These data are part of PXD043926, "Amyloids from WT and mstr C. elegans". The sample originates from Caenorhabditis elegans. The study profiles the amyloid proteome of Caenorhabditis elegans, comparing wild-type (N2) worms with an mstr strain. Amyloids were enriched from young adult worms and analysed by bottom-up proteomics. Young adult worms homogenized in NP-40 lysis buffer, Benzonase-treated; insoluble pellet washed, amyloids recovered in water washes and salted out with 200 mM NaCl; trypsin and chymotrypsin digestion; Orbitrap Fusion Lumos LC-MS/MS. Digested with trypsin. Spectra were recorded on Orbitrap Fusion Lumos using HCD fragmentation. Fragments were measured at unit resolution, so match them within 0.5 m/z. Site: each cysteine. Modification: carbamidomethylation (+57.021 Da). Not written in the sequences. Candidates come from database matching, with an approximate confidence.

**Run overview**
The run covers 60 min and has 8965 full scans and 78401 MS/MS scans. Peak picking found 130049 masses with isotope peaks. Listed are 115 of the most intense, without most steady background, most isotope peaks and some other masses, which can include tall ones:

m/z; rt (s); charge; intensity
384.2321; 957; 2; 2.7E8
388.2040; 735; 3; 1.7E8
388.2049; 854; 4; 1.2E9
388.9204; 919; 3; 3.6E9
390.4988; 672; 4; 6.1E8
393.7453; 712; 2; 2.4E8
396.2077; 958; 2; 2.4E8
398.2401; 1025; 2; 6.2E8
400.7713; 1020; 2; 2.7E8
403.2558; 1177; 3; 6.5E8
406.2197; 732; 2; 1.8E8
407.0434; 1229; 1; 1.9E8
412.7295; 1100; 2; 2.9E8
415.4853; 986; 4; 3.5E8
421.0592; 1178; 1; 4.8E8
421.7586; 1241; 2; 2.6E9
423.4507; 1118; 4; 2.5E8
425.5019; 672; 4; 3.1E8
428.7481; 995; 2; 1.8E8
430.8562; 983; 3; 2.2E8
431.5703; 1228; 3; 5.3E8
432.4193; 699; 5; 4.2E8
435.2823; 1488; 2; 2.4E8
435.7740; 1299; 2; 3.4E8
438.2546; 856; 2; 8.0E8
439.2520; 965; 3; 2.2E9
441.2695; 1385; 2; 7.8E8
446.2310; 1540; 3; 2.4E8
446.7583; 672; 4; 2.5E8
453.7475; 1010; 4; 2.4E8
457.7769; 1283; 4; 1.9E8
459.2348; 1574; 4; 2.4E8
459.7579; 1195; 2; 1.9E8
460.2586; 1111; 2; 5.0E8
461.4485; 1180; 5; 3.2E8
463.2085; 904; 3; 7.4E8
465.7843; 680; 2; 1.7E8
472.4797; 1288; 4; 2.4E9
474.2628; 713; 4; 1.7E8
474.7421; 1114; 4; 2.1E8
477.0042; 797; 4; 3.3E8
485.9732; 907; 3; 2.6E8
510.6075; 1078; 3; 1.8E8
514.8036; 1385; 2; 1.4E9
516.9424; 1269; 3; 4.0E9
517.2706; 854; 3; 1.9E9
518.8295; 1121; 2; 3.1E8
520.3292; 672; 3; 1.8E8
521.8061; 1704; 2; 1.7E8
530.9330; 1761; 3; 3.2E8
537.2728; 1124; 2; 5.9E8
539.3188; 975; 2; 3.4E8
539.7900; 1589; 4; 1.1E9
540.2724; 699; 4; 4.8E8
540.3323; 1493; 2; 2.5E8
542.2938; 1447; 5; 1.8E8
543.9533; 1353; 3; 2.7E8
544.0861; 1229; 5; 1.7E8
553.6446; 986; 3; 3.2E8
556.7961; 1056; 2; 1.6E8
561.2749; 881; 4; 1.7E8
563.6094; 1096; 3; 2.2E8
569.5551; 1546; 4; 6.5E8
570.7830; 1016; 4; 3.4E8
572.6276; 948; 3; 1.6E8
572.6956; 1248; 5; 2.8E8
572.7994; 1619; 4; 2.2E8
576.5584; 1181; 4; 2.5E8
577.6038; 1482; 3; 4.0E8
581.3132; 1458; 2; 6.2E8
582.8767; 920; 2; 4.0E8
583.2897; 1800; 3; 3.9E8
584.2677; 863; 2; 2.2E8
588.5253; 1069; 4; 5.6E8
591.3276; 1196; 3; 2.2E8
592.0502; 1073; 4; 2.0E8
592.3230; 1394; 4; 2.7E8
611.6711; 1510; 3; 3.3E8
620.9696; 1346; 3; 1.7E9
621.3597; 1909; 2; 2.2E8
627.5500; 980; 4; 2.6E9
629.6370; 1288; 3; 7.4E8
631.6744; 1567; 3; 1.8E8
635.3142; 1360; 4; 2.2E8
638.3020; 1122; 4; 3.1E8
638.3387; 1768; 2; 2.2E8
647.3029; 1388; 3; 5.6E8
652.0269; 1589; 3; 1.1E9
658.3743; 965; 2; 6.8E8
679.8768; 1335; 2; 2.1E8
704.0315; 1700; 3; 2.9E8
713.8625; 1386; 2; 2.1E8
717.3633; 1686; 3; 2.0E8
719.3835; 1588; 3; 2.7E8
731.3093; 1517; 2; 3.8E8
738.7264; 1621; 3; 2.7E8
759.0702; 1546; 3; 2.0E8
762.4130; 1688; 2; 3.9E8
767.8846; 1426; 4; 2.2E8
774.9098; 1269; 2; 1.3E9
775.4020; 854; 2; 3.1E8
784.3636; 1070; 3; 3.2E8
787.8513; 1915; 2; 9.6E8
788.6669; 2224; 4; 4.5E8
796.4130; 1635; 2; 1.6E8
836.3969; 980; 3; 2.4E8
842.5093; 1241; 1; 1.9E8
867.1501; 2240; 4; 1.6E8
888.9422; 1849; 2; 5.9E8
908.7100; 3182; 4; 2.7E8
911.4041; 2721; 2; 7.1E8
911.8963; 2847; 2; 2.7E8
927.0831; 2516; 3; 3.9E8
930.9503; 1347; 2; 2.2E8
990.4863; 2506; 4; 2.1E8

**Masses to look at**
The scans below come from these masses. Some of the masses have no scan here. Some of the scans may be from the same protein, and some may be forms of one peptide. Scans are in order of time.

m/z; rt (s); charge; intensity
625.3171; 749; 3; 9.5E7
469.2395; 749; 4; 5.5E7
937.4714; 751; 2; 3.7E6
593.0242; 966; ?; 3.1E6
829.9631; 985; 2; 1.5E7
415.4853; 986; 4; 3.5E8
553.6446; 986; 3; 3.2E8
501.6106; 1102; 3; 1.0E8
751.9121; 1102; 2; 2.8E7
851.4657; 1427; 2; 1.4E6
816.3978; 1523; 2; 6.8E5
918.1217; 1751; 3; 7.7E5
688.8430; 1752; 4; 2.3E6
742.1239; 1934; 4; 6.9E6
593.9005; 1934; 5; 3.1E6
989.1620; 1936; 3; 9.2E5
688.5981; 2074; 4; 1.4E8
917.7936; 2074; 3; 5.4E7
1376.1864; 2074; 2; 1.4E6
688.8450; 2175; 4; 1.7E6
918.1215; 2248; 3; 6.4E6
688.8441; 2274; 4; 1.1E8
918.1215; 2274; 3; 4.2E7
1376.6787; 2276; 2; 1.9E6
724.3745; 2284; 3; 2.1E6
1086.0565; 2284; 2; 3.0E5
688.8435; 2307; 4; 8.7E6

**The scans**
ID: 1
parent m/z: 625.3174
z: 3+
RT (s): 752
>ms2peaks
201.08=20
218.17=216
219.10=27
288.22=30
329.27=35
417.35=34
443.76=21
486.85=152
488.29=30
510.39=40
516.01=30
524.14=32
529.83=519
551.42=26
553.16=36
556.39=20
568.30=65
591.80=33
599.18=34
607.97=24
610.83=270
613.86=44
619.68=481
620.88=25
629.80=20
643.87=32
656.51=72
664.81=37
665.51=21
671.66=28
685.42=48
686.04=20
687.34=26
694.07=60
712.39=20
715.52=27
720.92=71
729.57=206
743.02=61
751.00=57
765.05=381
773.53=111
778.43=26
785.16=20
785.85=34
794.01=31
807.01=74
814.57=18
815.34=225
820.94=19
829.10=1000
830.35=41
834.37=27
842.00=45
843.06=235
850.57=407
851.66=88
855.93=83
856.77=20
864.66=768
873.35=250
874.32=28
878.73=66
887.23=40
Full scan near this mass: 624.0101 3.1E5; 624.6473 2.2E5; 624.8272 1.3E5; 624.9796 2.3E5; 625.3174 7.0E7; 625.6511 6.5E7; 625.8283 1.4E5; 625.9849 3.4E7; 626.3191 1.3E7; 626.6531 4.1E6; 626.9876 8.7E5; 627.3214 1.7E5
Fragment assignments:
218.17: y(2)
488.29: y(5)
551.42: y(10)(2+)
794.01: y(14)(2+)
288.22: b(3)
773.53: b(7)
765.05: b(14)(2+)
829.10: b(15)(2+)
864.66: b(16)(2+)
599.18: b(6)-18
529.83: b(9)(2+) or y(14)(3+)
729.57: y(13)(2+) or b(13)(2+)
619.68: precursor-18(3+)
Peptide call: TADEEARERQTVAAQAK
How sure: confident
Source protein: Myosin-4 (unc-54, P02566)

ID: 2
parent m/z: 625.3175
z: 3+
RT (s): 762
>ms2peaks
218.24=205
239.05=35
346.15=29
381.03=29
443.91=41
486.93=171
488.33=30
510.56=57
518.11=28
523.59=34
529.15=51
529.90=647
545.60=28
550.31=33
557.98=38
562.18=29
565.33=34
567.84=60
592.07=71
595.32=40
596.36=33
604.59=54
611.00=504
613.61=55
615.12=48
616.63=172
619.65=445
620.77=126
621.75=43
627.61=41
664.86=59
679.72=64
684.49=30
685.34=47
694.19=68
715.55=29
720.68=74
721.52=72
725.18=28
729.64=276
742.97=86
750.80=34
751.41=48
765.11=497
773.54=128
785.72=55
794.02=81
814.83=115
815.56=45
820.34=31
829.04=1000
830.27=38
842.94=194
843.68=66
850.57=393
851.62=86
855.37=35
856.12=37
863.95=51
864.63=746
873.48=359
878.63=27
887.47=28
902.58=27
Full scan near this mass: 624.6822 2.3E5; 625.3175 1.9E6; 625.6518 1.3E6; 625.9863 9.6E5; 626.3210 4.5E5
Same precursor as scan 1 and at about the same time. Recurring here: scan 1's b(7), b(14)(2+), b(15)(2+), b(16)(2+), y(2), y(5) and y(14)(2+).
Fragment assignments:
218.24: y(2)
346.15: y(3)
488.33: y(5)
664.86: y(12)(2+)
794.02: y(14)(2+)
773.54: b(7)
765.11: b(14)(2+)
829.04: b(15)(2+)
864.63: b(16)(2+)
486.93: y(9)(2+) or y(13)(3+)
529.90: b(9)(2+) or y(14)(3+)
729.64: y(13)(2+) or b(13)(2+)
619.65: precursor-18(3+)
Peptide call: TADEEARERQTVAAQAK
How sure: confident
Source protein: Myosin-4 (unc-54, P02566)

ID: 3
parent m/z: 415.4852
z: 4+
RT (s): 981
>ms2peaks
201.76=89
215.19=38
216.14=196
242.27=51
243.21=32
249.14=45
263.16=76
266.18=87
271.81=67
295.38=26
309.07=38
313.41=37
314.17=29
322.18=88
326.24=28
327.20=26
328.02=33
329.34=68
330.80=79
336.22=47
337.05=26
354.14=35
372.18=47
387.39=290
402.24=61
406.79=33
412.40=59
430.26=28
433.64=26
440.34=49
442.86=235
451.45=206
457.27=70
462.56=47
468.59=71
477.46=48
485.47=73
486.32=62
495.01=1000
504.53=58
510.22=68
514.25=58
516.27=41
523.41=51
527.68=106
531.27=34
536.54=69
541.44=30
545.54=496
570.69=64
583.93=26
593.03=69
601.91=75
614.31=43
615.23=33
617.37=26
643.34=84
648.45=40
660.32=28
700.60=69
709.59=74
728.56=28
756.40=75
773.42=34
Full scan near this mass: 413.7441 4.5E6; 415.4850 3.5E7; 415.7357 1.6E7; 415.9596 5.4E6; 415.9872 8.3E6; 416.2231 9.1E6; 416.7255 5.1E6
Fragment assignments:
402.24: y(3)
201.76: y(3)(2+)
531.27: y(4)
266.18: y(4)(2+)
660.32: y(5)
387.39: y(6)(2+)
451.45: y(7)(2+)
495.01: y(8)(2+)
545.54: y(9)(2+)
242.27: b(2)
329.34: b(3)
457.27: b(4)
643.34: y(5)-17 or a(6)
Peptide call: LKSQLTSQLEEARR
How sure: confident
Source protein: Myosin-4 (unc-54, P02566)

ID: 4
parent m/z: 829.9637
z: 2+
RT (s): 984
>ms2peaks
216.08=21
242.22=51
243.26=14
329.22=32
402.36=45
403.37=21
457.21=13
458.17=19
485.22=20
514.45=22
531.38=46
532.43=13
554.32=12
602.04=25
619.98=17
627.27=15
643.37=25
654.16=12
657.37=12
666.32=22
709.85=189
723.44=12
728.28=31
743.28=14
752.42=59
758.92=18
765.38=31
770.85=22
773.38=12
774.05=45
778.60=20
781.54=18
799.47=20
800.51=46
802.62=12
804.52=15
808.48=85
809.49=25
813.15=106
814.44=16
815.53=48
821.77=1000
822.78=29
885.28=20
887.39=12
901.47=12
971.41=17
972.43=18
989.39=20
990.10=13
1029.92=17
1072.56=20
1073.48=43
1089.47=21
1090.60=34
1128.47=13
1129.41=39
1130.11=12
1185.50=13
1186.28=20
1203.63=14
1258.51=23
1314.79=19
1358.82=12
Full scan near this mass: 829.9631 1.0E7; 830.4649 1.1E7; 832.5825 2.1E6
The same neutral mass as scan 3, in a different charge state and at about the same time. Recurring here: scan 3's b(2), b(3), y(3) and y(4).
Fragment assignments:
402.36: y(3)
531.38: y(4)
1089.47: y(9)
602.04: y(10)(2+)
709.85: y(12)(2+)
242.22: b(2)
329.22: b(3)
514.45: y(4)-17
1072.56: y(9)-17
532.43: y(4) isotope
Peptide call: LKSQLTSQLEEARR
How sure: confident
Source protein: Myosin-4 (unc-54, P02566)

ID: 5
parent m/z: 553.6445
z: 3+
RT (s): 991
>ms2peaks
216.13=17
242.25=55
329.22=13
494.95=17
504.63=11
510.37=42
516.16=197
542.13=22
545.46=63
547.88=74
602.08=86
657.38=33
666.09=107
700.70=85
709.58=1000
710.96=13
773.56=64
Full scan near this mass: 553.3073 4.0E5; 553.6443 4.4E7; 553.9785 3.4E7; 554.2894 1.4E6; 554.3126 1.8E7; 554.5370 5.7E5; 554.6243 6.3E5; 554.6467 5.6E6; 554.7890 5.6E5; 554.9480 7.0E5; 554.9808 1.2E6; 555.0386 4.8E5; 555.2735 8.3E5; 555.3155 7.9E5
Same neutral mass as scan 3, in a different charge state and at about the same time. Shared peaks include scan 3's b(2), b(3) and y(9)(2+).
Fragment assignments:
545.46: y(9)(2+)
602.08: y(10)(2+)
666.09: y(11)(2+)
709.58: y(12)(2+)
516.16: y(13)(3+)
242.25: b(2)
329.22: b(3)
700.70: y(12)-18(2+)
547.88: precursor-18(3+)
Peptide call: LKSQLTSQLEEARR
How sure: fairly confident
Source protein: Myosin-4 (unc-54, P02566)

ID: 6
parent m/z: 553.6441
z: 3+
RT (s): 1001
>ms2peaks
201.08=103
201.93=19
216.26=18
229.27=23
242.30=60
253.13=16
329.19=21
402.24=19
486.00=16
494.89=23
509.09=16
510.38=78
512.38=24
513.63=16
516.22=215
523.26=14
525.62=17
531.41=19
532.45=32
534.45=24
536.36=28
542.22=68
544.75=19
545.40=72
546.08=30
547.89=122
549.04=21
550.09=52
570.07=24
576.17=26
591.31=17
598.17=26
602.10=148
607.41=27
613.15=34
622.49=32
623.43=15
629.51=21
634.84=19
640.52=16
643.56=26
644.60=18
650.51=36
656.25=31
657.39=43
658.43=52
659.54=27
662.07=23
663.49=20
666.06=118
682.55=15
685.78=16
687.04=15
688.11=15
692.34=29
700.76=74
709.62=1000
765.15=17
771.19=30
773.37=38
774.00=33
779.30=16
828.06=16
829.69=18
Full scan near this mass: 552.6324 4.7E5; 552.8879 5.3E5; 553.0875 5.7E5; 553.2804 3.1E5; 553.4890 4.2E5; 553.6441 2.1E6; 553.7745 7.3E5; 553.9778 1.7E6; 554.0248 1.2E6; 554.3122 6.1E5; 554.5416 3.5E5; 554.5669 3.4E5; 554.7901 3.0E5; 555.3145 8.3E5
The same precursor as scan 5 and at about the same time. The peaks in common include that scan's b(2), b(3), y(9)(2+), y(10)(2+), y(11)(2+), y(12)(2+) and y(13)(3+).
Fragment assignments:
494.89: y(8)(2+)
545.40: y(9)(2+)
602.10: y(10)(2+)
666.06: y(11)(2+)
709.62: y(12)(2+)
516.22: y(13)(3+)
242.30: b(2)
329.19: b(3)
629.51: b(11)(2+)
547.89: precursor-18(3+)
Peptide call: LKSQLTSQLEEARR
How sure: confident
Source protein: Myosin-4 (unc-54, P02566)

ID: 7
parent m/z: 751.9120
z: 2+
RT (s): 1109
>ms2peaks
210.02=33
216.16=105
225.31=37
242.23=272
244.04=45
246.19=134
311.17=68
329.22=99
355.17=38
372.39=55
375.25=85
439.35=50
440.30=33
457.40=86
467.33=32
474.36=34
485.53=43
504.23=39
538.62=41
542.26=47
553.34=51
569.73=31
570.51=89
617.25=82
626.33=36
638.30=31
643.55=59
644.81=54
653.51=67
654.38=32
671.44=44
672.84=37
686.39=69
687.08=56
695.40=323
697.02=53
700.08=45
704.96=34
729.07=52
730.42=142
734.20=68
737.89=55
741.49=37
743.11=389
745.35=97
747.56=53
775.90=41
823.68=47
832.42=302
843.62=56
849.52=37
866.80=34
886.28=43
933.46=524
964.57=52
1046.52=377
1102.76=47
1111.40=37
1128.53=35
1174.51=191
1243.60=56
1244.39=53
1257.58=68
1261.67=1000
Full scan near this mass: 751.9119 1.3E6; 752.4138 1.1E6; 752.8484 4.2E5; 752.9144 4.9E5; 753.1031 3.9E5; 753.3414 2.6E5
Relative to scan 6, the neutral mass is about 156.10 Da lighter. Recurring here: that scan's b(2) and b(3). Moved by the same mass, divided by the ion's charge: that scan's y(9)(2+) to 467.33 (y(8)(2+) here).
Fragment assignments:
246.19: y(2)
375.25: y(3)
504.23: y(4)
617.25: y(5)
745.35: y(6)
832.42: y(7)
933.46: y(8)
467.33: y(8)(2+)
1046.52: y(9)
1174.51: y(10)
1261.67: y(11)
695.40: y(12)(2+)
242.23: b(2)
329.22: b(3)
457.40: b(4)
570.51: b(5)
671.44: b(6)
1128.53: b(10)
1257.58: b(11)
1243.60: y(11)-18
311.17: b(3)-18
439.35: b(4)-18
553.34: b(5)-17
653.51: b(6)-18
741.49: b(7)-17
730.42: a(7)
743.11: precursor-18(2+)
Peptide call: LKSQLTSQLEEAR
How sure: confident
Source protein: Myosin-4 (unc-54, P02566)

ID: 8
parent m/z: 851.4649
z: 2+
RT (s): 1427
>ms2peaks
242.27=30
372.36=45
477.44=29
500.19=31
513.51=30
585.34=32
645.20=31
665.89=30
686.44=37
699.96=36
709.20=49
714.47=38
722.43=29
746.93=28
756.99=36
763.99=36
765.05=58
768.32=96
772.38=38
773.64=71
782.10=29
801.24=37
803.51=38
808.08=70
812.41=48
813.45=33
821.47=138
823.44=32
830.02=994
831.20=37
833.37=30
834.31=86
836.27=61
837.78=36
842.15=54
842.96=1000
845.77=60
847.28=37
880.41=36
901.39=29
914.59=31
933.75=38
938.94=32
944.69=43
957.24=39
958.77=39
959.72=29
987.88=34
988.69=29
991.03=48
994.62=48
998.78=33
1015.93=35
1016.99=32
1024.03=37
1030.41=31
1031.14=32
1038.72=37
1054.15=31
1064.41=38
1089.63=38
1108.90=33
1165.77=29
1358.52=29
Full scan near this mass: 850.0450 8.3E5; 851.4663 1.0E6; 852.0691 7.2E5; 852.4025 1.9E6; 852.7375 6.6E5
Fragment assignments:
1089.63: y(9)
372.36: b(3)
714.47: b(6)
842.96: precursor-18(2+)
Peptide call: LK[+43.0058]SQLTSQLEEARR
How sure: leaning
Source protein: Myosin-4 (unc-54, P02566), if the peptide is right

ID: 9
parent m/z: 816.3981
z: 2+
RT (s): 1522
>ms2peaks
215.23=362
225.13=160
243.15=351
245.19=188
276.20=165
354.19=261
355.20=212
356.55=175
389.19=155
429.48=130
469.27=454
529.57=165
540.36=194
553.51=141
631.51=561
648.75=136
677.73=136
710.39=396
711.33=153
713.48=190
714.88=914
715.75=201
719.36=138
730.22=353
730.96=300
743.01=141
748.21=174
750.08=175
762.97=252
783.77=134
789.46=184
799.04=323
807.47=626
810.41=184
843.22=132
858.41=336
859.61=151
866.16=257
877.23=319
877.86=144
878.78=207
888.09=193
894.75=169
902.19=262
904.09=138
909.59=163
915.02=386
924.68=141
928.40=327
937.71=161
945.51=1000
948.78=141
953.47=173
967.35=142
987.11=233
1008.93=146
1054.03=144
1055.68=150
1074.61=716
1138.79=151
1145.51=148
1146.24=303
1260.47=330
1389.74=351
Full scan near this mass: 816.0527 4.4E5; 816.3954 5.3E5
Fragment assignments:
276.20: y(2)
389.19: y(3)
631.51: y(5)
730.22: y(6)
858.41: y(7)
945.51: y(8)
1074.61: y(9)
1145.51: y(10)
1260.47: y(11)
1389.74: y(12)
243.15: b(2)
902.19: b(8)
713.48: y(6)-17
225.13: b(2)-18
354.19: b(3)-18
469.27: b(4)-18
540.36: b(5)-18
215.23: a(2)
807.47: precursor-18(2+)
Peptide call: Q[+0.9840]LEDAESQVNQLTR
How sure: confident
Source protein: Myosin-4 (unc-54, P02566)

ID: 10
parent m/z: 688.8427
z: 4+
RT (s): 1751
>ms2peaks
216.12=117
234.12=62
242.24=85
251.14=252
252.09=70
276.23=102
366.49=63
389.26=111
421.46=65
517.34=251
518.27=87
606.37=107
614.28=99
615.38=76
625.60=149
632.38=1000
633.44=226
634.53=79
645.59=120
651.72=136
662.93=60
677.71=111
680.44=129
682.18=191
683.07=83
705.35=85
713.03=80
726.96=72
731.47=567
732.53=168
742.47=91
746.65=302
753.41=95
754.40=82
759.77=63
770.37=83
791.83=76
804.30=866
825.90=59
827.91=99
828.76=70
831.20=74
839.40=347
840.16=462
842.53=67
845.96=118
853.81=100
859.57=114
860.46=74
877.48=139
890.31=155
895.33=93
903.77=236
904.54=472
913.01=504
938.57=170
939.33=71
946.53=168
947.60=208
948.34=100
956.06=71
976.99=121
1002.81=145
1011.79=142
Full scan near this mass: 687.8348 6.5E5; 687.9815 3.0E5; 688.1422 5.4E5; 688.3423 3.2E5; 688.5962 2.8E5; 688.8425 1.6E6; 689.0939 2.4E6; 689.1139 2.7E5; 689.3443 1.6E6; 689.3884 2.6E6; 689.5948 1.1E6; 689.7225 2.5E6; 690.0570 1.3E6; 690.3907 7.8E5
Fragment assignments:
276.23: y(2)
389.26: y(3)
517.34: y(4)
632.38: y(5)
731.47: y(6)
859.57: y(7)
946.53: y(8)
251.14: b(2)
753.41: b(7)
625.60: b(11)(2+)
682.18: b(12)(2+)
746.65: b(13)(2+)
804.30: b(14)(2+)
839.40: b(15)(2+)
947.60: b(17)(2+)
1011.79: b(18)(2+)
842.53: y(7)-17
938.57: b(17)-18(2+)
518.27: y(4) isotope
633.44: y(5) isotope
732.53: y(6) isotope
860.46: y(7) isotope
Peptide call: LHSENGDLVRQLEDAESQVN[+0.9840]QLTR
How sure: fairly confident
Not ruled out: LHSENGDLVRQLEDAESQVNQ[+0.9840]LTR (doubtful)
The peaks do not settle the modification site.
Source protein: Myosin-4 (unc-54, P02566)

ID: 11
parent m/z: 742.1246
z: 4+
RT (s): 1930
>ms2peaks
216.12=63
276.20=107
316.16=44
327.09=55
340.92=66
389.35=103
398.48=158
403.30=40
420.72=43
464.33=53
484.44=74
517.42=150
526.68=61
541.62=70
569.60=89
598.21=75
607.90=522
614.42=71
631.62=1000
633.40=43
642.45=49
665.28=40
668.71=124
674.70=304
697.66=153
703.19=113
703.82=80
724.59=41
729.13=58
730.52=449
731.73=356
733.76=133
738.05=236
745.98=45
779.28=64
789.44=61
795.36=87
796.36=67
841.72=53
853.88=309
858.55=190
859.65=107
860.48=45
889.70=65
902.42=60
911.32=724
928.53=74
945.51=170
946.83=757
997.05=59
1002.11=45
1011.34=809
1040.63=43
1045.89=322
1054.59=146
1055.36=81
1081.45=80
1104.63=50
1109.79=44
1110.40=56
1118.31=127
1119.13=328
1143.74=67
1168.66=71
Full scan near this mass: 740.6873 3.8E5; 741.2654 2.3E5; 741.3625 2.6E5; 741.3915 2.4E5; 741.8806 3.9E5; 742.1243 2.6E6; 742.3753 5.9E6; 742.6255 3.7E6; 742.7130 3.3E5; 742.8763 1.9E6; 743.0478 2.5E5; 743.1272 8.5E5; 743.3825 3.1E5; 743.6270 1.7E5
Relative to scan 10, this peptide measures about 213.13 Da heavier. Recurring here: that scan's y(2), y(3) and y(4). Shifted by that mass, divided by the ion's charge: that scan's b(2) to 464.33 (b(4) here), b(14)(2+) to 911.32 (b(16)(2+) here), b(17)(2+) to 1054.59 (b(19)(2+) here).
Fragment assignments:
276.20: y(2)
389.35: y(3)
517.42: y(4)
730.52: y(6)
858.55: y(7)
945.51: y(8)
1143.74: y(20)(2+)
464.33: b(4)
340.92: b(6)(2+)
795.36: b(7)
398.48: b(7)(2+)
484.44: b(9)(2+)
853.88: b(15)(2+)
569.60: b(15)(3+)
911.32: b(16)(2+)
607.90: b(16)(3+)
946.83: b(17)(2+)
1011.34: b(18)(2+)
674.70: b(18)(3+)
1054.59: b(19)(2+)
614.42: y(5)-17
928.53: y(8)-17
1002.11: b(18)-18(2+)
631.62: b(17)(3+) or y(5)
668.71: b(12)(2+) or b(18)-18(3+)
738.05: precursor-18(4+)
859.65: y(7) isotope
Peptide call: GRLHSEN[+0.9840]GDLVRQLEDAESQVNQLTR
How sure: fairly confident
Source protein: Myosin-4 (unc-54, P02566)

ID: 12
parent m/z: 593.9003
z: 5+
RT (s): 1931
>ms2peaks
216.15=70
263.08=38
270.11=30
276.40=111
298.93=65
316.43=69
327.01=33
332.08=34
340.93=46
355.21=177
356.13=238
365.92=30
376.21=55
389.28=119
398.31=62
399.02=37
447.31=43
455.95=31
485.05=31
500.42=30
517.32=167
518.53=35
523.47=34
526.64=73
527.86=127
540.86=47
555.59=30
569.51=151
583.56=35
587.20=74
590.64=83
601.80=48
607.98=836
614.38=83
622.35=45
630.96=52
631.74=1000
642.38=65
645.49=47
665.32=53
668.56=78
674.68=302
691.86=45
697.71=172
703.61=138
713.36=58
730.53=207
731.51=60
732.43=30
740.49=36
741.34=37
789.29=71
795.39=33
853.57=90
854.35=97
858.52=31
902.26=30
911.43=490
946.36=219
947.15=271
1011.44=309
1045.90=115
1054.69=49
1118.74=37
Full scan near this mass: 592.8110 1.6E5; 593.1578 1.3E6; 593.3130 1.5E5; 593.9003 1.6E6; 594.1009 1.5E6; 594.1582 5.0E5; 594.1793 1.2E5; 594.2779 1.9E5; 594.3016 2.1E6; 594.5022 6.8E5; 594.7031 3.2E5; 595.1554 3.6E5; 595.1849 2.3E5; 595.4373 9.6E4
The same neutral mass as scan 11, in a different charge state and at about the same time. Shared peaks include that scan's b(17)(2+), b(18)(2+), b(18)(3+), b(19)(2+), y(3), y(4), y(6) and y(7).
Fragment assignments:
389.28: y(3)
517.32: y(4)
730.53: y(6)
858.52: y(7)
795.39: b(7)
853.57: b(15)(2+)
569.51: b(15)(3+)
911.43: b(16)(2+)
607.98: b(16)(3+)
946.36: b(17)(2+)
1011.44: b(18)(2+)
674.68: b(18)(3+)
1054.69: b(19)(2+)
703.61: b(19)(3+)
1118.74: b(20)(2+)
500.42: y(4)-17
614.38: y(5)-17
447.31: b(4)-17
276.40: y(2) or b(5)(2+)
631.74: b(17)(3+) or y(5)
731.51: y(6) isotope
Peptide call: GRLHSEN[+0.9840]GDLVRQLEDAESQVNQLTR
How sure: fairly confident
Source protein: Myosin-4 (unc-54, P02566)

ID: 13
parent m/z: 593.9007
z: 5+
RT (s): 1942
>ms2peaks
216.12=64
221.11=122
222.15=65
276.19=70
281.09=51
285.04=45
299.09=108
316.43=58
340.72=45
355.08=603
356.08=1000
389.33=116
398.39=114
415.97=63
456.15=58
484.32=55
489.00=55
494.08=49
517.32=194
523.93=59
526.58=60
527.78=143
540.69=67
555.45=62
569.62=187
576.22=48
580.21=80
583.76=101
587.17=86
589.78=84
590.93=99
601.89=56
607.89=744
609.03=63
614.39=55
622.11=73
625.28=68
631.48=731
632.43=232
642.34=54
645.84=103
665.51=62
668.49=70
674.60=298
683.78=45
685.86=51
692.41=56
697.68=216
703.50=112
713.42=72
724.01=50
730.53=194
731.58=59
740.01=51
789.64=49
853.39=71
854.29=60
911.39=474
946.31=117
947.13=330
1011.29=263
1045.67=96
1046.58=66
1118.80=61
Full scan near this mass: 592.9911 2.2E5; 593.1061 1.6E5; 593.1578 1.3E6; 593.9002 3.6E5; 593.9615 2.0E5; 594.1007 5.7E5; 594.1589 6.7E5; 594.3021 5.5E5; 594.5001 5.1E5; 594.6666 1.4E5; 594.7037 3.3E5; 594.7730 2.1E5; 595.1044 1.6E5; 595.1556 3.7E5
Same precursor as scan 12 and at about the same time. Recurring here: scan 12's b(17)(2+), b(18)(2+), b(18)(3+), b(19)(3+), b(20)(2+), y(3), y(4) and y(6).
Fragment assignments:
389.33: y(3)
517.32: y(4)
631.48: y(5)
316.43: y(5)(2+)
730.53: y(6)
398.39: b(7)(2+)
484.32: b(9)(2+)
569.62: b(15)(3+)
911.39: b(16)(2+)
607.89: b(16)(3+)
946.31: b(17)(2+)
1011.29: b(18)(2+)
674.60: b(18)(3+)
703.50: b(19)(3+)
1118.80: b(20)(2+)
614.39: y(5)-17
713.42: y(6)-17
1045.67: b(19)-18(2+)
632.43: y(5) isotope
731.58: y(6) isotope
Peptide call: GRLHSEN[+0.9840]GDLVRQLEDAESQVNQLTR
How sure: fairly confident
Source protein: Myosin-4 (unc-54, P02566)

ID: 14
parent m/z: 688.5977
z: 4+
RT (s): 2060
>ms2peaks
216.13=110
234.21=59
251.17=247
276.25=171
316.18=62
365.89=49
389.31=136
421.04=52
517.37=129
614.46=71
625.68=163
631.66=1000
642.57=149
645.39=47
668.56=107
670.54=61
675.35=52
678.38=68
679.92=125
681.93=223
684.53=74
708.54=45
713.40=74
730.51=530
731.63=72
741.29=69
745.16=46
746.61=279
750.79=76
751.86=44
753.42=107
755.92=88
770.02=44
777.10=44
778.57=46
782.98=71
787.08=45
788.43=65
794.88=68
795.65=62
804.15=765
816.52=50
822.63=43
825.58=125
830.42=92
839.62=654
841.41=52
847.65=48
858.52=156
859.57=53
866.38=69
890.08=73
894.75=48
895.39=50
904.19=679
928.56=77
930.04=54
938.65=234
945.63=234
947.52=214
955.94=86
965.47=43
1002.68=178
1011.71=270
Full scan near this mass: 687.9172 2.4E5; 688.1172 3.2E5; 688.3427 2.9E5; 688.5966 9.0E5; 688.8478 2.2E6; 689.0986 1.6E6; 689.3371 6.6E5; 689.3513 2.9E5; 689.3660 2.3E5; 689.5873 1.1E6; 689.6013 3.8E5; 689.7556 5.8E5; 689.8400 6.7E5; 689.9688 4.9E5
Relative to scan 10, this peptide measures about 0.98 Da lighter. Shared peaks include scan 10's b(12)(2+), b(13)(2+), b(14)(2+), b(15)(2+), b(18)(2+), y(2), y(3) and y(4).
Fragment assignments:
276.25: y(2)
389.31: y(3)
517.37: y(4)
730.51: y(6)
365.89: y(6)(2+)
858.52: y(7)
945.63: y(8)
251.17: b(2)
753.42: b(7)
866.38: b(8)
965.47: b(9)
625.68: b(11)(2+)
681.93: b(12)(2+)
746.61: b(13)(2+)
804.15: b(14)(2+)
839.62: b(15)(2+)
904.19: b(16)(2+)
1011.71: b(18)(2+)
928.56: y(8)-17
830.42: b(15)-18(2+)
938.65: b(17)-18(2+)
1002.68: b(18)-18(2+)
947.52: b(17)(2+) or b(9)-18
731.63: y(6) isotope
859.57: y(7) isotope
Peptide call: LHSENGDLVRQLEDAESQVNQLTR
How sure: confident
Source protein: Myosin-4 (unc-54, P02566)

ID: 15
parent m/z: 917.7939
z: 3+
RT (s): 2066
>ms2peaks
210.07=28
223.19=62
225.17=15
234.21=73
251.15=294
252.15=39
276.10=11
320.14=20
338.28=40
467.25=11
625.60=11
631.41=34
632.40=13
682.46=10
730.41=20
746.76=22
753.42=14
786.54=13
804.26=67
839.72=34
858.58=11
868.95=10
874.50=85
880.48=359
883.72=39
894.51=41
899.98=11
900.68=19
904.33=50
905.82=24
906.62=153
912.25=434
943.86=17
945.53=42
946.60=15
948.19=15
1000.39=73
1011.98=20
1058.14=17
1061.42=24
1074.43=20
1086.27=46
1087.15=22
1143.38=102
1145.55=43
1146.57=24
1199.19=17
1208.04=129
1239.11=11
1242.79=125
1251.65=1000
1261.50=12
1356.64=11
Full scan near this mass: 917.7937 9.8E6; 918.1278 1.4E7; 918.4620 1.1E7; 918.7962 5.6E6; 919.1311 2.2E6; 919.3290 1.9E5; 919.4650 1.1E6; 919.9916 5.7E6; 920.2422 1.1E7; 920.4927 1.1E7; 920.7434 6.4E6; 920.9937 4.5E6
The same neutral mass as scan 14, in a different charge state and at about the same time. The peaks in common include that scan's b(2), b(15)(2+) and y(8).
Fragment assignments:
631.41: y(5)
945.53: y(8)
1074.43: y(9)
1145.55: y(10)
1000.39: y(17)(2+)
1086.27: y(19)(2+)
1143.38: y(20)(2+)
1208.04: y(21)(2+)
880.48: y(23)(3+)
251.15: b(2)
338.28: b(3)
467.25: b(4)
839.72: b(15)(2+)
320.14: b(3)-18
223.19: a(2)
874.50: y(23)-18(3+) or y(23)-17(3+)
912.25: precursor-18(3+)
632.40: y(5) isotope
946.60: y(8) isotope
1146.57: y(10) isotope
Peptide call: LHSENGDLVRQLEDAESQVNQLTR
How sure: confident
Source protein: Myosin-4 (unc-54, P02566)

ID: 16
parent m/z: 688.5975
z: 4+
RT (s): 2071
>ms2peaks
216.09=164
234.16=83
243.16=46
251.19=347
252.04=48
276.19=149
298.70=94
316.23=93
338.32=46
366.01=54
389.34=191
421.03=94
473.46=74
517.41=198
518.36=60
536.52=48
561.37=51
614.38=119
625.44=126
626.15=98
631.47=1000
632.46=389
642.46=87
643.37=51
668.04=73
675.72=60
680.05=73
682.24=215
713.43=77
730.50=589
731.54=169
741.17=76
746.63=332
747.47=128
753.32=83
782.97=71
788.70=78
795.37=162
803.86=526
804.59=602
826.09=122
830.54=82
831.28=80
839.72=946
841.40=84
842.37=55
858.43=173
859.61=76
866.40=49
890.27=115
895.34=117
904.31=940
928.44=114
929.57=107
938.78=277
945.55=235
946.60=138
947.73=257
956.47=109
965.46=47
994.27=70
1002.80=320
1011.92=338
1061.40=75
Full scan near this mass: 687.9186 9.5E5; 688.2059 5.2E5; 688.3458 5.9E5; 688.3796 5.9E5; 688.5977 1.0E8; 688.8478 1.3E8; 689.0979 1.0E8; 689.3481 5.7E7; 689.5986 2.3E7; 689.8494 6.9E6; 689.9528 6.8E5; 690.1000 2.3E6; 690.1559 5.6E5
Same precursor as scan 14 and at about the same time. Recurring here: that scan's b(18)(2+), y(2), y(3), y(4), y(6), y(6)(2+), y(7) and y(8).
Fragment assignments:
276.19: y(2)
389.34: y(3)
517.41: y(4)
631.47: y(5)
316.23: y(5)(2+)
730.50: y(6)
366.01: y(6)(2+)
858.43: y(7)
945.55: y(8)
473.46: y(8)(2+)
251.19: b(2)
338.32: b(3)
753.32: b(7)
866.40: b(8)
965.46: b(9)
561.37: b(10)(2+)
625.44: b(11)(2+)
682.24: b(12)(2+)
746.63: b(13)(2+)
803.86: b(14)(2+)
839.72: b(15)(2+)
904.31: b(16)(2+)
947.73: b(17)(2+)
1011.92: b(18)(2+)
614.38: y(5)-17
713.43: y(6)-17
830.54: b(15)-18(2+)
234.16: b(4)(2+) or b(2)-17
518.36: y(4) isotope
632.46: y(5) isotope
731.54: y(6) isotope
859.61: y(7) isotope
946.60: y(8) isotope
Peptide call: LHSENGDLVRQLEDAESQVNQLTR
How sure: confident
Source protein: Myosin-4 (unc-54, P02566)

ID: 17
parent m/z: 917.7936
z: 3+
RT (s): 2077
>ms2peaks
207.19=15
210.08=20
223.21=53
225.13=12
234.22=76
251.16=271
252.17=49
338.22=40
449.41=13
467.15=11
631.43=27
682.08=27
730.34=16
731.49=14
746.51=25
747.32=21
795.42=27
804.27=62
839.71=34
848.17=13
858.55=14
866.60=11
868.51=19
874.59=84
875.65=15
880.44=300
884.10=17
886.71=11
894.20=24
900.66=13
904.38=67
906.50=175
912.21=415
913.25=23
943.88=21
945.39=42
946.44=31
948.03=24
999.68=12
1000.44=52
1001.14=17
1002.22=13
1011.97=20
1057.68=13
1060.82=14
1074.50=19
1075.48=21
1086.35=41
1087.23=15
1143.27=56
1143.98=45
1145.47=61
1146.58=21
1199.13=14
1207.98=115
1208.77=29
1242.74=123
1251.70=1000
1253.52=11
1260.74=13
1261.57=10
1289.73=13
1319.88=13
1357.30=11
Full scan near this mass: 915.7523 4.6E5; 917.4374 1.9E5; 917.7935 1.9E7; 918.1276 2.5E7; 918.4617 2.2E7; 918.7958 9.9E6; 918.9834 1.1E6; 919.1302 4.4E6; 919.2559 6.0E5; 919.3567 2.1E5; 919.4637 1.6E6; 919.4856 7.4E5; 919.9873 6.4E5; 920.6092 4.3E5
The same precursor as scan 15 and at about the same time. Shared peaks include scan 15's y(5), y(8), y(10), y(17)(2+), y(19)(2+), y(20)(2+), y(21)(2+) and y(23)(3+).
Fragment assignments:
631.43: y(5)
945.39: y(8)
1145.47: y(10)
894.20: y(15)(2+)
943.88: y(16)(2+)
1000.44: y(17)(2+)
1086.35: y(19)(2+)
1143.27: y(20)(2+)
1207.98: y(21)(2+)
880.44: y(23)(3+)
251.16: b(2)
338.22: b(3)
682.08: b(12)(2+)
746.51: b(13)(2+)
839.71: b(15)(2+)
223.21: a(2)
874.59: y(23)-17(3+) or y(23)-18(3+)
912.21: precursor-18(3+)
946.44: y(8) isotope
1146.58: y(10) isotope
Peptide call: LHSENGDLVRQLEDAESQVNQLTR
How sure: confident
Source protein: Myosin-4 (unc-54, P02566)

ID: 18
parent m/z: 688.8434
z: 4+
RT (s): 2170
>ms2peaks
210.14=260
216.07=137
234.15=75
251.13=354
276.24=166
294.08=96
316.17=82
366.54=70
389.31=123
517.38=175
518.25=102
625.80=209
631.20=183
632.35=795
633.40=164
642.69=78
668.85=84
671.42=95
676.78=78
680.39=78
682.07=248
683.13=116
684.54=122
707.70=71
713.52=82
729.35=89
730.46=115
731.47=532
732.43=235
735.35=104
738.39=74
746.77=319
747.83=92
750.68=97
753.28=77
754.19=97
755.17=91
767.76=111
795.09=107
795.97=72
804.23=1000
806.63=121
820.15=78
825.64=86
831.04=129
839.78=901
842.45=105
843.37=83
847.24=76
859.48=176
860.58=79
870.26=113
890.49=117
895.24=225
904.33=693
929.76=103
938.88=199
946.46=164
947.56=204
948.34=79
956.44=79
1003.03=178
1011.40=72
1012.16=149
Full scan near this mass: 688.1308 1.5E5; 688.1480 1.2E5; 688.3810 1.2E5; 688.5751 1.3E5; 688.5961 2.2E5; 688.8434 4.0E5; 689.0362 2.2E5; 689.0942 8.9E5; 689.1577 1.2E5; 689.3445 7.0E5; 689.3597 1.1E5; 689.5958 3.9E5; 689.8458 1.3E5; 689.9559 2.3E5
Same precursor as scan 10, but 7 min later. Recurring here: that scan's b(18)(2+), y(2), y(3), y(4), y(5), y(6), y(7) and y(8).
Fragment assignments:
276.24: y(2)
389.31: y(3)
517.38: y(4)
632.35: y(5)
731.47: y(6)
366.54: y(6)(2+)
859.48: y(7)
946.46: y(8)
251.13: b(2)
753.28: b(7)
682.07: b(12)(2+)
746.77: b(13)(2+)
804.23: b(14)(2+)
839.78: b(15)(2+)
904.33: b(16)(2+)
1011.40: b(18)(2+)
842.45: y(7)-17
735.35: b(7)-18
795.09: b(14)-18(2+)
947.56: b(17)(2+) or b(9)-18
684.54: precursor-18(4+)
633.40: y(5) isotope
732.43: y(6) isotope
860.58: y(7) isotope
Peptide call: LHSENGDLVRQLEDAESQVN[+0.9840]QLTR
How sure: leaning
Not ruled out: LHSEN[+0.9840]GDLVRQLEDAESQVNQLTR (doubtful); LHSENGDLVRQLEDAESQVNQ[+0.9840]LTR (doubtful)
The peaks do not settle the modification site.
Source protein: Myosin-4 (unc-54, P02566)

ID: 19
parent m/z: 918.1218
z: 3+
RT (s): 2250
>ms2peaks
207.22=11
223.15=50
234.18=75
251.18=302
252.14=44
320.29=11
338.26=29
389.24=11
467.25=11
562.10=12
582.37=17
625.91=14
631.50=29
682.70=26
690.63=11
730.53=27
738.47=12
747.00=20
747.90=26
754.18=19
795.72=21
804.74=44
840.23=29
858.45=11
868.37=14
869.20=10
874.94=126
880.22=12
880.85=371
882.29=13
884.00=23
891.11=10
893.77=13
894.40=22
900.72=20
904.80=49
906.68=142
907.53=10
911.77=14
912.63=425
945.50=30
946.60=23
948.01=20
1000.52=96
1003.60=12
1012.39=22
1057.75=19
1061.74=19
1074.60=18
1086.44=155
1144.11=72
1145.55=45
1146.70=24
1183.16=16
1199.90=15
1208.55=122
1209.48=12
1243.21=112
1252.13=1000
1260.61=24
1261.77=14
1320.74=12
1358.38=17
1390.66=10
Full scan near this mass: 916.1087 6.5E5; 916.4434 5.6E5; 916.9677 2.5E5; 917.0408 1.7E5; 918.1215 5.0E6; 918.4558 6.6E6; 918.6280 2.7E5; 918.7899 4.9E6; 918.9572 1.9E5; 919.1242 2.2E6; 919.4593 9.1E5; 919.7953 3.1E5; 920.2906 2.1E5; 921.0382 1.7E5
Same neutral mass as scan 10, at another charge, but 8 min later. A modification may sit on another residue here, which would move the fragments between the two sites. The peaks in common include scan 10's b(2), b(13)(2+), b(14)(2+) and b(17)(2+).
Fragment assignments:
631.50: y(5)
730.53: y(6)
945.50: y(8)
1145.55: y(10)
1260.61: y(11)
894.40: y(15)(2+)
1000.52: y(17)(2+)
1086.44: y(19)(2+)
1208.55: y(21)(2+)
880.85: y(23)(3+)
251.18: b(2)
338.26: b(3)
682.70: b(12)(2+)
747.00: b(13)(2+)
804.74: b(14)(2+)
840.23: b(15)(2+)
904.80: b(16)(2+)
948.01: b(17)(2+)
1012.39: b(18)(2+)
223.15: a(2)
1146.70: y(10) isotope
1261.77: y(11) isotope
Peptide call: LHSEN[+0.9840]GDLVRQLEDAESQVNQLTR
How sure: fairly confident
Source protein: Myosin-4 (unc-54, P02566)

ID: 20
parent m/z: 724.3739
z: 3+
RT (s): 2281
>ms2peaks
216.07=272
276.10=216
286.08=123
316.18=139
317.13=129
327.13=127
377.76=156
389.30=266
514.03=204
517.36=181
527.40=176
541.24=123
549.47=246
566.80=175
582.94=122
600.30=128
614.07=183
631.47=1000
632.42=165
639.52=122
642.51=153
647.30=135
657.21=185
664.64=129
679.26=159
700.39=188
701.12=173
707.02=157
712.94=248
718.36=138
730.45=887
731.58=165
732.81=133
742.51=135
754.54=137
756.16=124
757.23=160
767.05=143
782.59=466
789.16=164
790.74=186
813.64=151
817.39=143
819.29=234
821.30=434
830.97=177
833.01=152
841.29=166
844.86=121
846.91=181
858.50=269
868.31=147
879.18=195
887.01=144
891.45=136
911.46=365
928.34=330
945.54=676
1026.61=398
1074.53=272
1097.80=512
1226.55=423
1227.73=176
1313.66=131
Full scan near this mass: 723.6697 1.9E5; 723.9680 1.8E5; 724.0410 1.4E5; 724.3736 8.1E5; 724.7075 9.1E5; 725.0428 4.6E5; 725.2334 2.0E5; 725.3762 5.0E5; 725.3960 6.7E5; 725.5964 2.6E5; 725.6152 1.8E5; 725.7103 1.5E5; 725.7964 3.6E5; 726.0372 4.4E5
Against scan 17, the neutral mass is about 580.26 Da lighter. Recurring here: that scan's y(5) and y(8). Moved by the same mass, divided by the ion's charge: that scan's b(15)(2+) to 549.47 (b(10)(2+) here).
Fragment assignments:
276.10: y(2)
389.30: y(3)
517.36: y(4)
631.47: y(5)
730.45: y(6)
858.50: y(7)
945.54: y(8)
1074.53: y(9)
286.08: b(3)
541.24: b(5)
782.59: b(7)
911.46: b(8)
1026.61: b(9)
514.03: b(9)(2+)
1097.80: b(10)
549.47: b(10)(2+)
1226.55: b(11)
614.07: b(11)(2+)
1313.66: b(12)
657.21: b(12)(2+)
632.42: y(5) isotope
731.58: y(6) isotope
1227.73: b(11) isotope
Peptide call: GDLVRQLEDAESQVNQLTR
How sure: confident
Source protein: Myosin-4 (unc-54, P02566)

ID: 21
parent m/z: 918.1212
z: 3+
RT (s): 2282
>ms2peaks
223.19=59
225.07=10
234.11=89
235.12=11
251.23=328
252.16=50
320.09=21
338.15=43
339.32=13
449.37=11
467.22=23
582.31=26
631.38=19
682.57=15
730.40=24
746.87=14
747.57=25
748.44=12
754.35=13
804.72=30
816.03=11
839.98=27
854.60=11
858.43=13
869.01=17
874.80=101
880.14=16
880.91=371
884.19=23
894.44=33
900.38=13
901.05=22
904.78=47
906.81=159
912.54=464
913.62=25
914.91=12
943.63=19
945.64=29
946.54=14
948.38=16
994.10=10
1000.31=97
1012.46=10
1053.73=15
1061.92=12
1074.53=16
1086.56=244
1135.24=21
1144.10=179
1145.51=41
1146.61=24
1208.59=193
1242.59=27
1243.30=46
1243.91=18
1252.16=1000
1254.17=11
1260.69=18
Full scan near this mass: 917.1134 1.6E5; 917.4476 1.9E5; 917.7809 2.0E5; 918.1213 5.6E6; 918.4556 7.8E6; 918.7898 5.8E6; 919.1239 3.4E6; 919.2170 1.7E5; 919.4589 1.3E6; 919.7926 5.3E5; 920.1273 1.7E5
Same precursor as scan 19. Shared peaks include scan 19's b(15)(2+), b(16)(2+), y(6), y(8), y(10), y(17)(2+), y(21)(2+) and y(23)(3+).
Fragment assignments:
730.40: y(6)
945.64: y(8)
1145.51: y(10)
1000.31: y(17)(2+)
1208.59: y(21)(2+)
880.91: y(23)(3+)
251.23: b(2)
338.15: b(3)
467.22: b(4)
234.11: b(4)(2+)
582.31: b(5)
804.72: b(14)(2+)
839.98: b(15)(2+)
904.78: b(16)(2+)
223.19: a(2)
874.80: y(23)-18(3+) or y(23)-17(3+)
912.54: precursor-18(3+)
946.54: y(8) isotope
1146.61: y(10) isotope
Peptide call: LHSEN[+0.9840]GDLVRQLEDAESQVNQLTR
How sure: fairly confident
Source protein: Myosin-4 (unc-54, P02566)

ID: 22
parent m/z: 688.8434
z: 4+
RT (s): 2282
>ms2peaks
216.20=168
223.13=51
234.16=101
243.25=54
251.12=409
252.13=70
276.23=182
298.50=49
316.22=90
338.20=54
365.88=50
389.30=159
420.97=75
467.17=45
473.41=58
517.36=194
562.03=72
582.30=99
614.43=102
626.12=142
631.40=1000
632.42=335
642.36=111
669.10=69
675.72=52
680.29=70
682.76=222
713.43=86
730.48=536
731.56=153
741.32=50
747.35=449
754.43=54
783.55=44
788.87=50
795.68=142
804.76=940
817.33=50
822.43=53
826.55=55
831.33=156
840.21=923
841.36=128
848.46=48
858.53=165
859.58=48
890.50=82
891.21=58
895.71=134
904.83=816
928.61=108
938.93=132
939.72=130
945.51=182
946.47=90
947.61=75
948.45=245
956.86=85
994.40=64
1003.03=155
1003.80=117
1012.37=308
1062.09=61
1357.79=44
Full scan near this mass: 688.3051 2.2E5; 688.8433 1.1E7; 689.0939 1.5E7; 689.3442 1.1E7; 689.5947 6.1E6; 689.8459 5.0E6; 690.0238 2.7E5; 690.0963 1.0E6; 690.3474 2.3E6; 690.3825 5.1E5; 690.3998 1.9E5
The same neutral mass as scan 19, at another charge. Shared peaks include scan 19's b(13)(2+), b(14)(2+), b(15)(2+), b(16)(2+), b(18)(2+), y(5), y(6) and y(8).
Fragment assignments:
276.23: y(2)
389.30: y(3)
517.36: y(4)
631.40: y(5)
316.22: y(5)(2+)
730.48: y(6)
365.88: y(6)(2+)
858.53: y(7)
945.51: y(8)
473.41: y(8)(2+)
251.12: b(2)
338.20: b(3)
467.17: b(4)
582.30: b(5)
754.43: b(7)
562.03: b(10)(2+)
626.12: b(11)(2+)
682.76: b(12)(2+)
747.35: b(13)(2+)
804.76: b(14)(2+)
840.21: b(15)(2+)
904.83: b(16)(2+)
1012.37: b(18)(2+)
614.43: y(5)-17
713.43: y(6)-17
928.61: y(8)-17
795.68: b(14)-18(2+)
895.71: b(16)-18(2+)
938.93: b(17)-18(2+)
1003.03: b(18)-18(2+)
223.13: a(2)
234.16: b(4)(2+) or b(2)-17
632.42: y(5) isotope
731.56: y(6) isotope
859.58: y(7) isotope
946.47: y(8) isotope
Peptide call: LHSEN[+0.9840]GDLVRQLEDAESQVNQLTR
How sure: fairly confident
Source protein: Myosin-4 (unc-54, P02566)

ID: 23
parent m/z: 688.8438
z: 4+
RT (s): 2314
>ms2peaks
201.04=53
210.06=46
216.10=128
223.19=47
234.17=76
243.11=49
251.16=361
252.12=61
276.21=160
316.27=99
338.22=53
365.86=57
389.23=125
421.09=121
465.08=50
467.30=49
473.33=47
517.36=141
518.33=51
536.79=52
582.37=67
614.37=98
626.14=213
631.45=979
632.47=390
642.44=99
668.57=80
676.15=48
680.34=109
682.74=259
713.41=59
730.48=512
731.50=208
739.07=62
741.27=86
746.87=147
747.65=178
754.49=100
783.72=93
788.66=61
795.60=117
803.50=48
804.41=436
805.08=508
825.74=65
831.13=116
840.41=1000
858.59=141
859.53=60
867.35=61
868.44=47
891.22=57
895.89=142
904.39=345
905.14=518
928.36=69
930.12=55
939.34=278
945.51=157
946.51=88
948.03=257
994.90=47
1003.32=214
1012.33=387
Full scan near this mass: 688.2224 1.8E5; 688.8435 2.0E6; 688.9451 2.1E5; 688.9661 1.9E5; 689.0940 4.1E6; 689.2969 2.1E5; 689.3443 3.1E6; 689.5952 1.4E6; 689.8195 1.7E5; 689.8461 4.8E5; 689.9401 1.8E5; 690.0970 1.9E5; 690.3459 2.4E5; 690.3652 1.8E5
Same precursor as scan 22. Recurring here: that scan's y(4), y(5), y(5)(2+), y(6), y(6)(2+), y(7), y(8) and y(8)(2+).
Fragment assignments:
276.21: y(2)
389.23: y(3)
517.36: y(4)
631.45: y(5)
316.27: y(5)(2+)
730.48: y(6)
365.86: y(6)(2+)
858.59: y(7)
945.51: y(8)
473.33: y(8)(2+)
251.16: b(2)
338.22: b(3)
467.30: b(4)
582.37: b(5)
754.49: b(7)
867.35: b(8)
626.14: b(11)(2+)
682.74: b(12)(2+)
746.87: b(13)(2+)
804.41: b(14)(2+)
904.39: b(16)(2+)
948.03: b(17)(2+)
1012.33: b(18)(2+)
614.37: y(5)-17
713.41: y(6)-17
795.60: b(14)-18(2+)
831.13: b(15)-18(2+)
223.19: a(2)
518.33: y(4) isotope
632.47: y(5) isotope
731.50: y(6) isotope
859.53: y(7) isotope
946.51: y(8) isotope
Peptide call: LHSEN[+0.9840]GDLVRQLEDAESQVNQLTR
How sure: fairly confident
Source protein: Myosin-4 (unc-54, P02566)

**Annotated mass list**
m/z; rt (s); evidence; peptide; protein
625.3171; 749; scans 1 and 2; TADEEARERQTVAAQAK; unc-54
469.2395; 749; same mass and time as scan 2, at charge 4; TADEEARERQTVAAQAK; unc-54
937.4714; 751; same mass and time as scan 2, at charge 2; TADEEARERQTVAAQAK; unc-54
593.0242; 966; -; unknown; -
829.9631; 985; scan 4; LKSQLTSQLEEARR; unc-54
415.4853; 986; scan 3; LKSQLTSQLEEARR; unc-54
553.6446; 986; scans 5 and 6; LKSQLTSQLEEARR; unc-54
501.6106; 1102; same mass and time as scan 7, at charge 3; LKSQLTSQLEEAR; unc-54
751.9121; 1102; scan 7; LKSQLTSQLEEAR; unc-54
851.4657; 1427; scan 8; LK[+43.0058]SQLTSQLEEARR (uncertain); unc-54, if the peptide is right
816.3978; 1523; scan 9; Q[+0.9840]LEDAESQVNQLTR; unc-54
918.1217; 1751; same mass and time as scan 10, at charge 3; LHSENGDLVRQLEDAESQVN[+0.9840]QLTR (site uncertain); unc-54
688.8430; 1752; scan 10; LHSENGDLVRQLEDAESQVN[+0.9840]QLTR (site uncertain); unc-54
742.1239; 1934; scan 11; GRLHSEN[+0.9840]GDLVRQLEDAESQVNQLTR; unc-54
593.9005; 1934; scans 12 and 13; GRLHSEN[+0.9840]GDLVRQLEDAESQVNQLTR; unc-54
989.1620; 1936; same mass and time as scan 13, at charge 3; GRLHSEN[+0.9840]GDLVRQLEDAESQVNQLTR; unc-54
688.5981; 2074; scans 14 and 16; LHSENGDLVRQLEDAESQVNQLTR; unc-54
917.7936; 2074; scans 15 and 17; LHSENGDLVRQLEDAESQVNQLTR; unc-54
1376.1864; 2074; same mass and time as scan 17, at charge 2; LHSENGDLVRQLEDAESQVNQLTR; unc-54
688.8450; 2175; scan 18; LHSENGDLVRQLEDAESQVN[+0.9840]QLTR (site uncertain); unc-54
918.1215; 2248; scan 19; LHSEN[+0.9840]GDLVRQLEDAESQVNQLTR; unc-54
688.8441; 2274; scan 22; LHSEN[+0.9840]GDLVRQLEDAESQVNQLTR; unc-54
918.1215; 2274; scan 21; LHSEN[+0.9840]GDLVRQLEDAESQVNQLTR; unc-54
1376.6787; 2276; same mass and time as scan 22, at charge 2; LHSEN[+0.9840]GDLVRQLEDAESQVNQLTR; unc-54
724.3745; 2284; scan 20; GDLVRQLEDAESQVNQLTR; unc-54
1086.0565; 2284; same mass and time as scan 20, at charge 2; GDLVRQLEDAESQVNQLTR; unc-54
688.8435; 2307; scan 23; LHSEN[+0.9840]GDLVRQLEDAESQVNQLTR; unc-54

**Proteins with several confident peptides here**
- Scans 1, 2, 3, 4, 5, 6, 7, 9, 10, 11, 12, 13, 14, 15, 16, 17, 18, 19, 20, 21, 22 and 23: 7 peptides of Myosin-4 (unc-54, P02566). These scans cover residues 1287-1343 of its 1963 residues. Scan 8 may belong here too.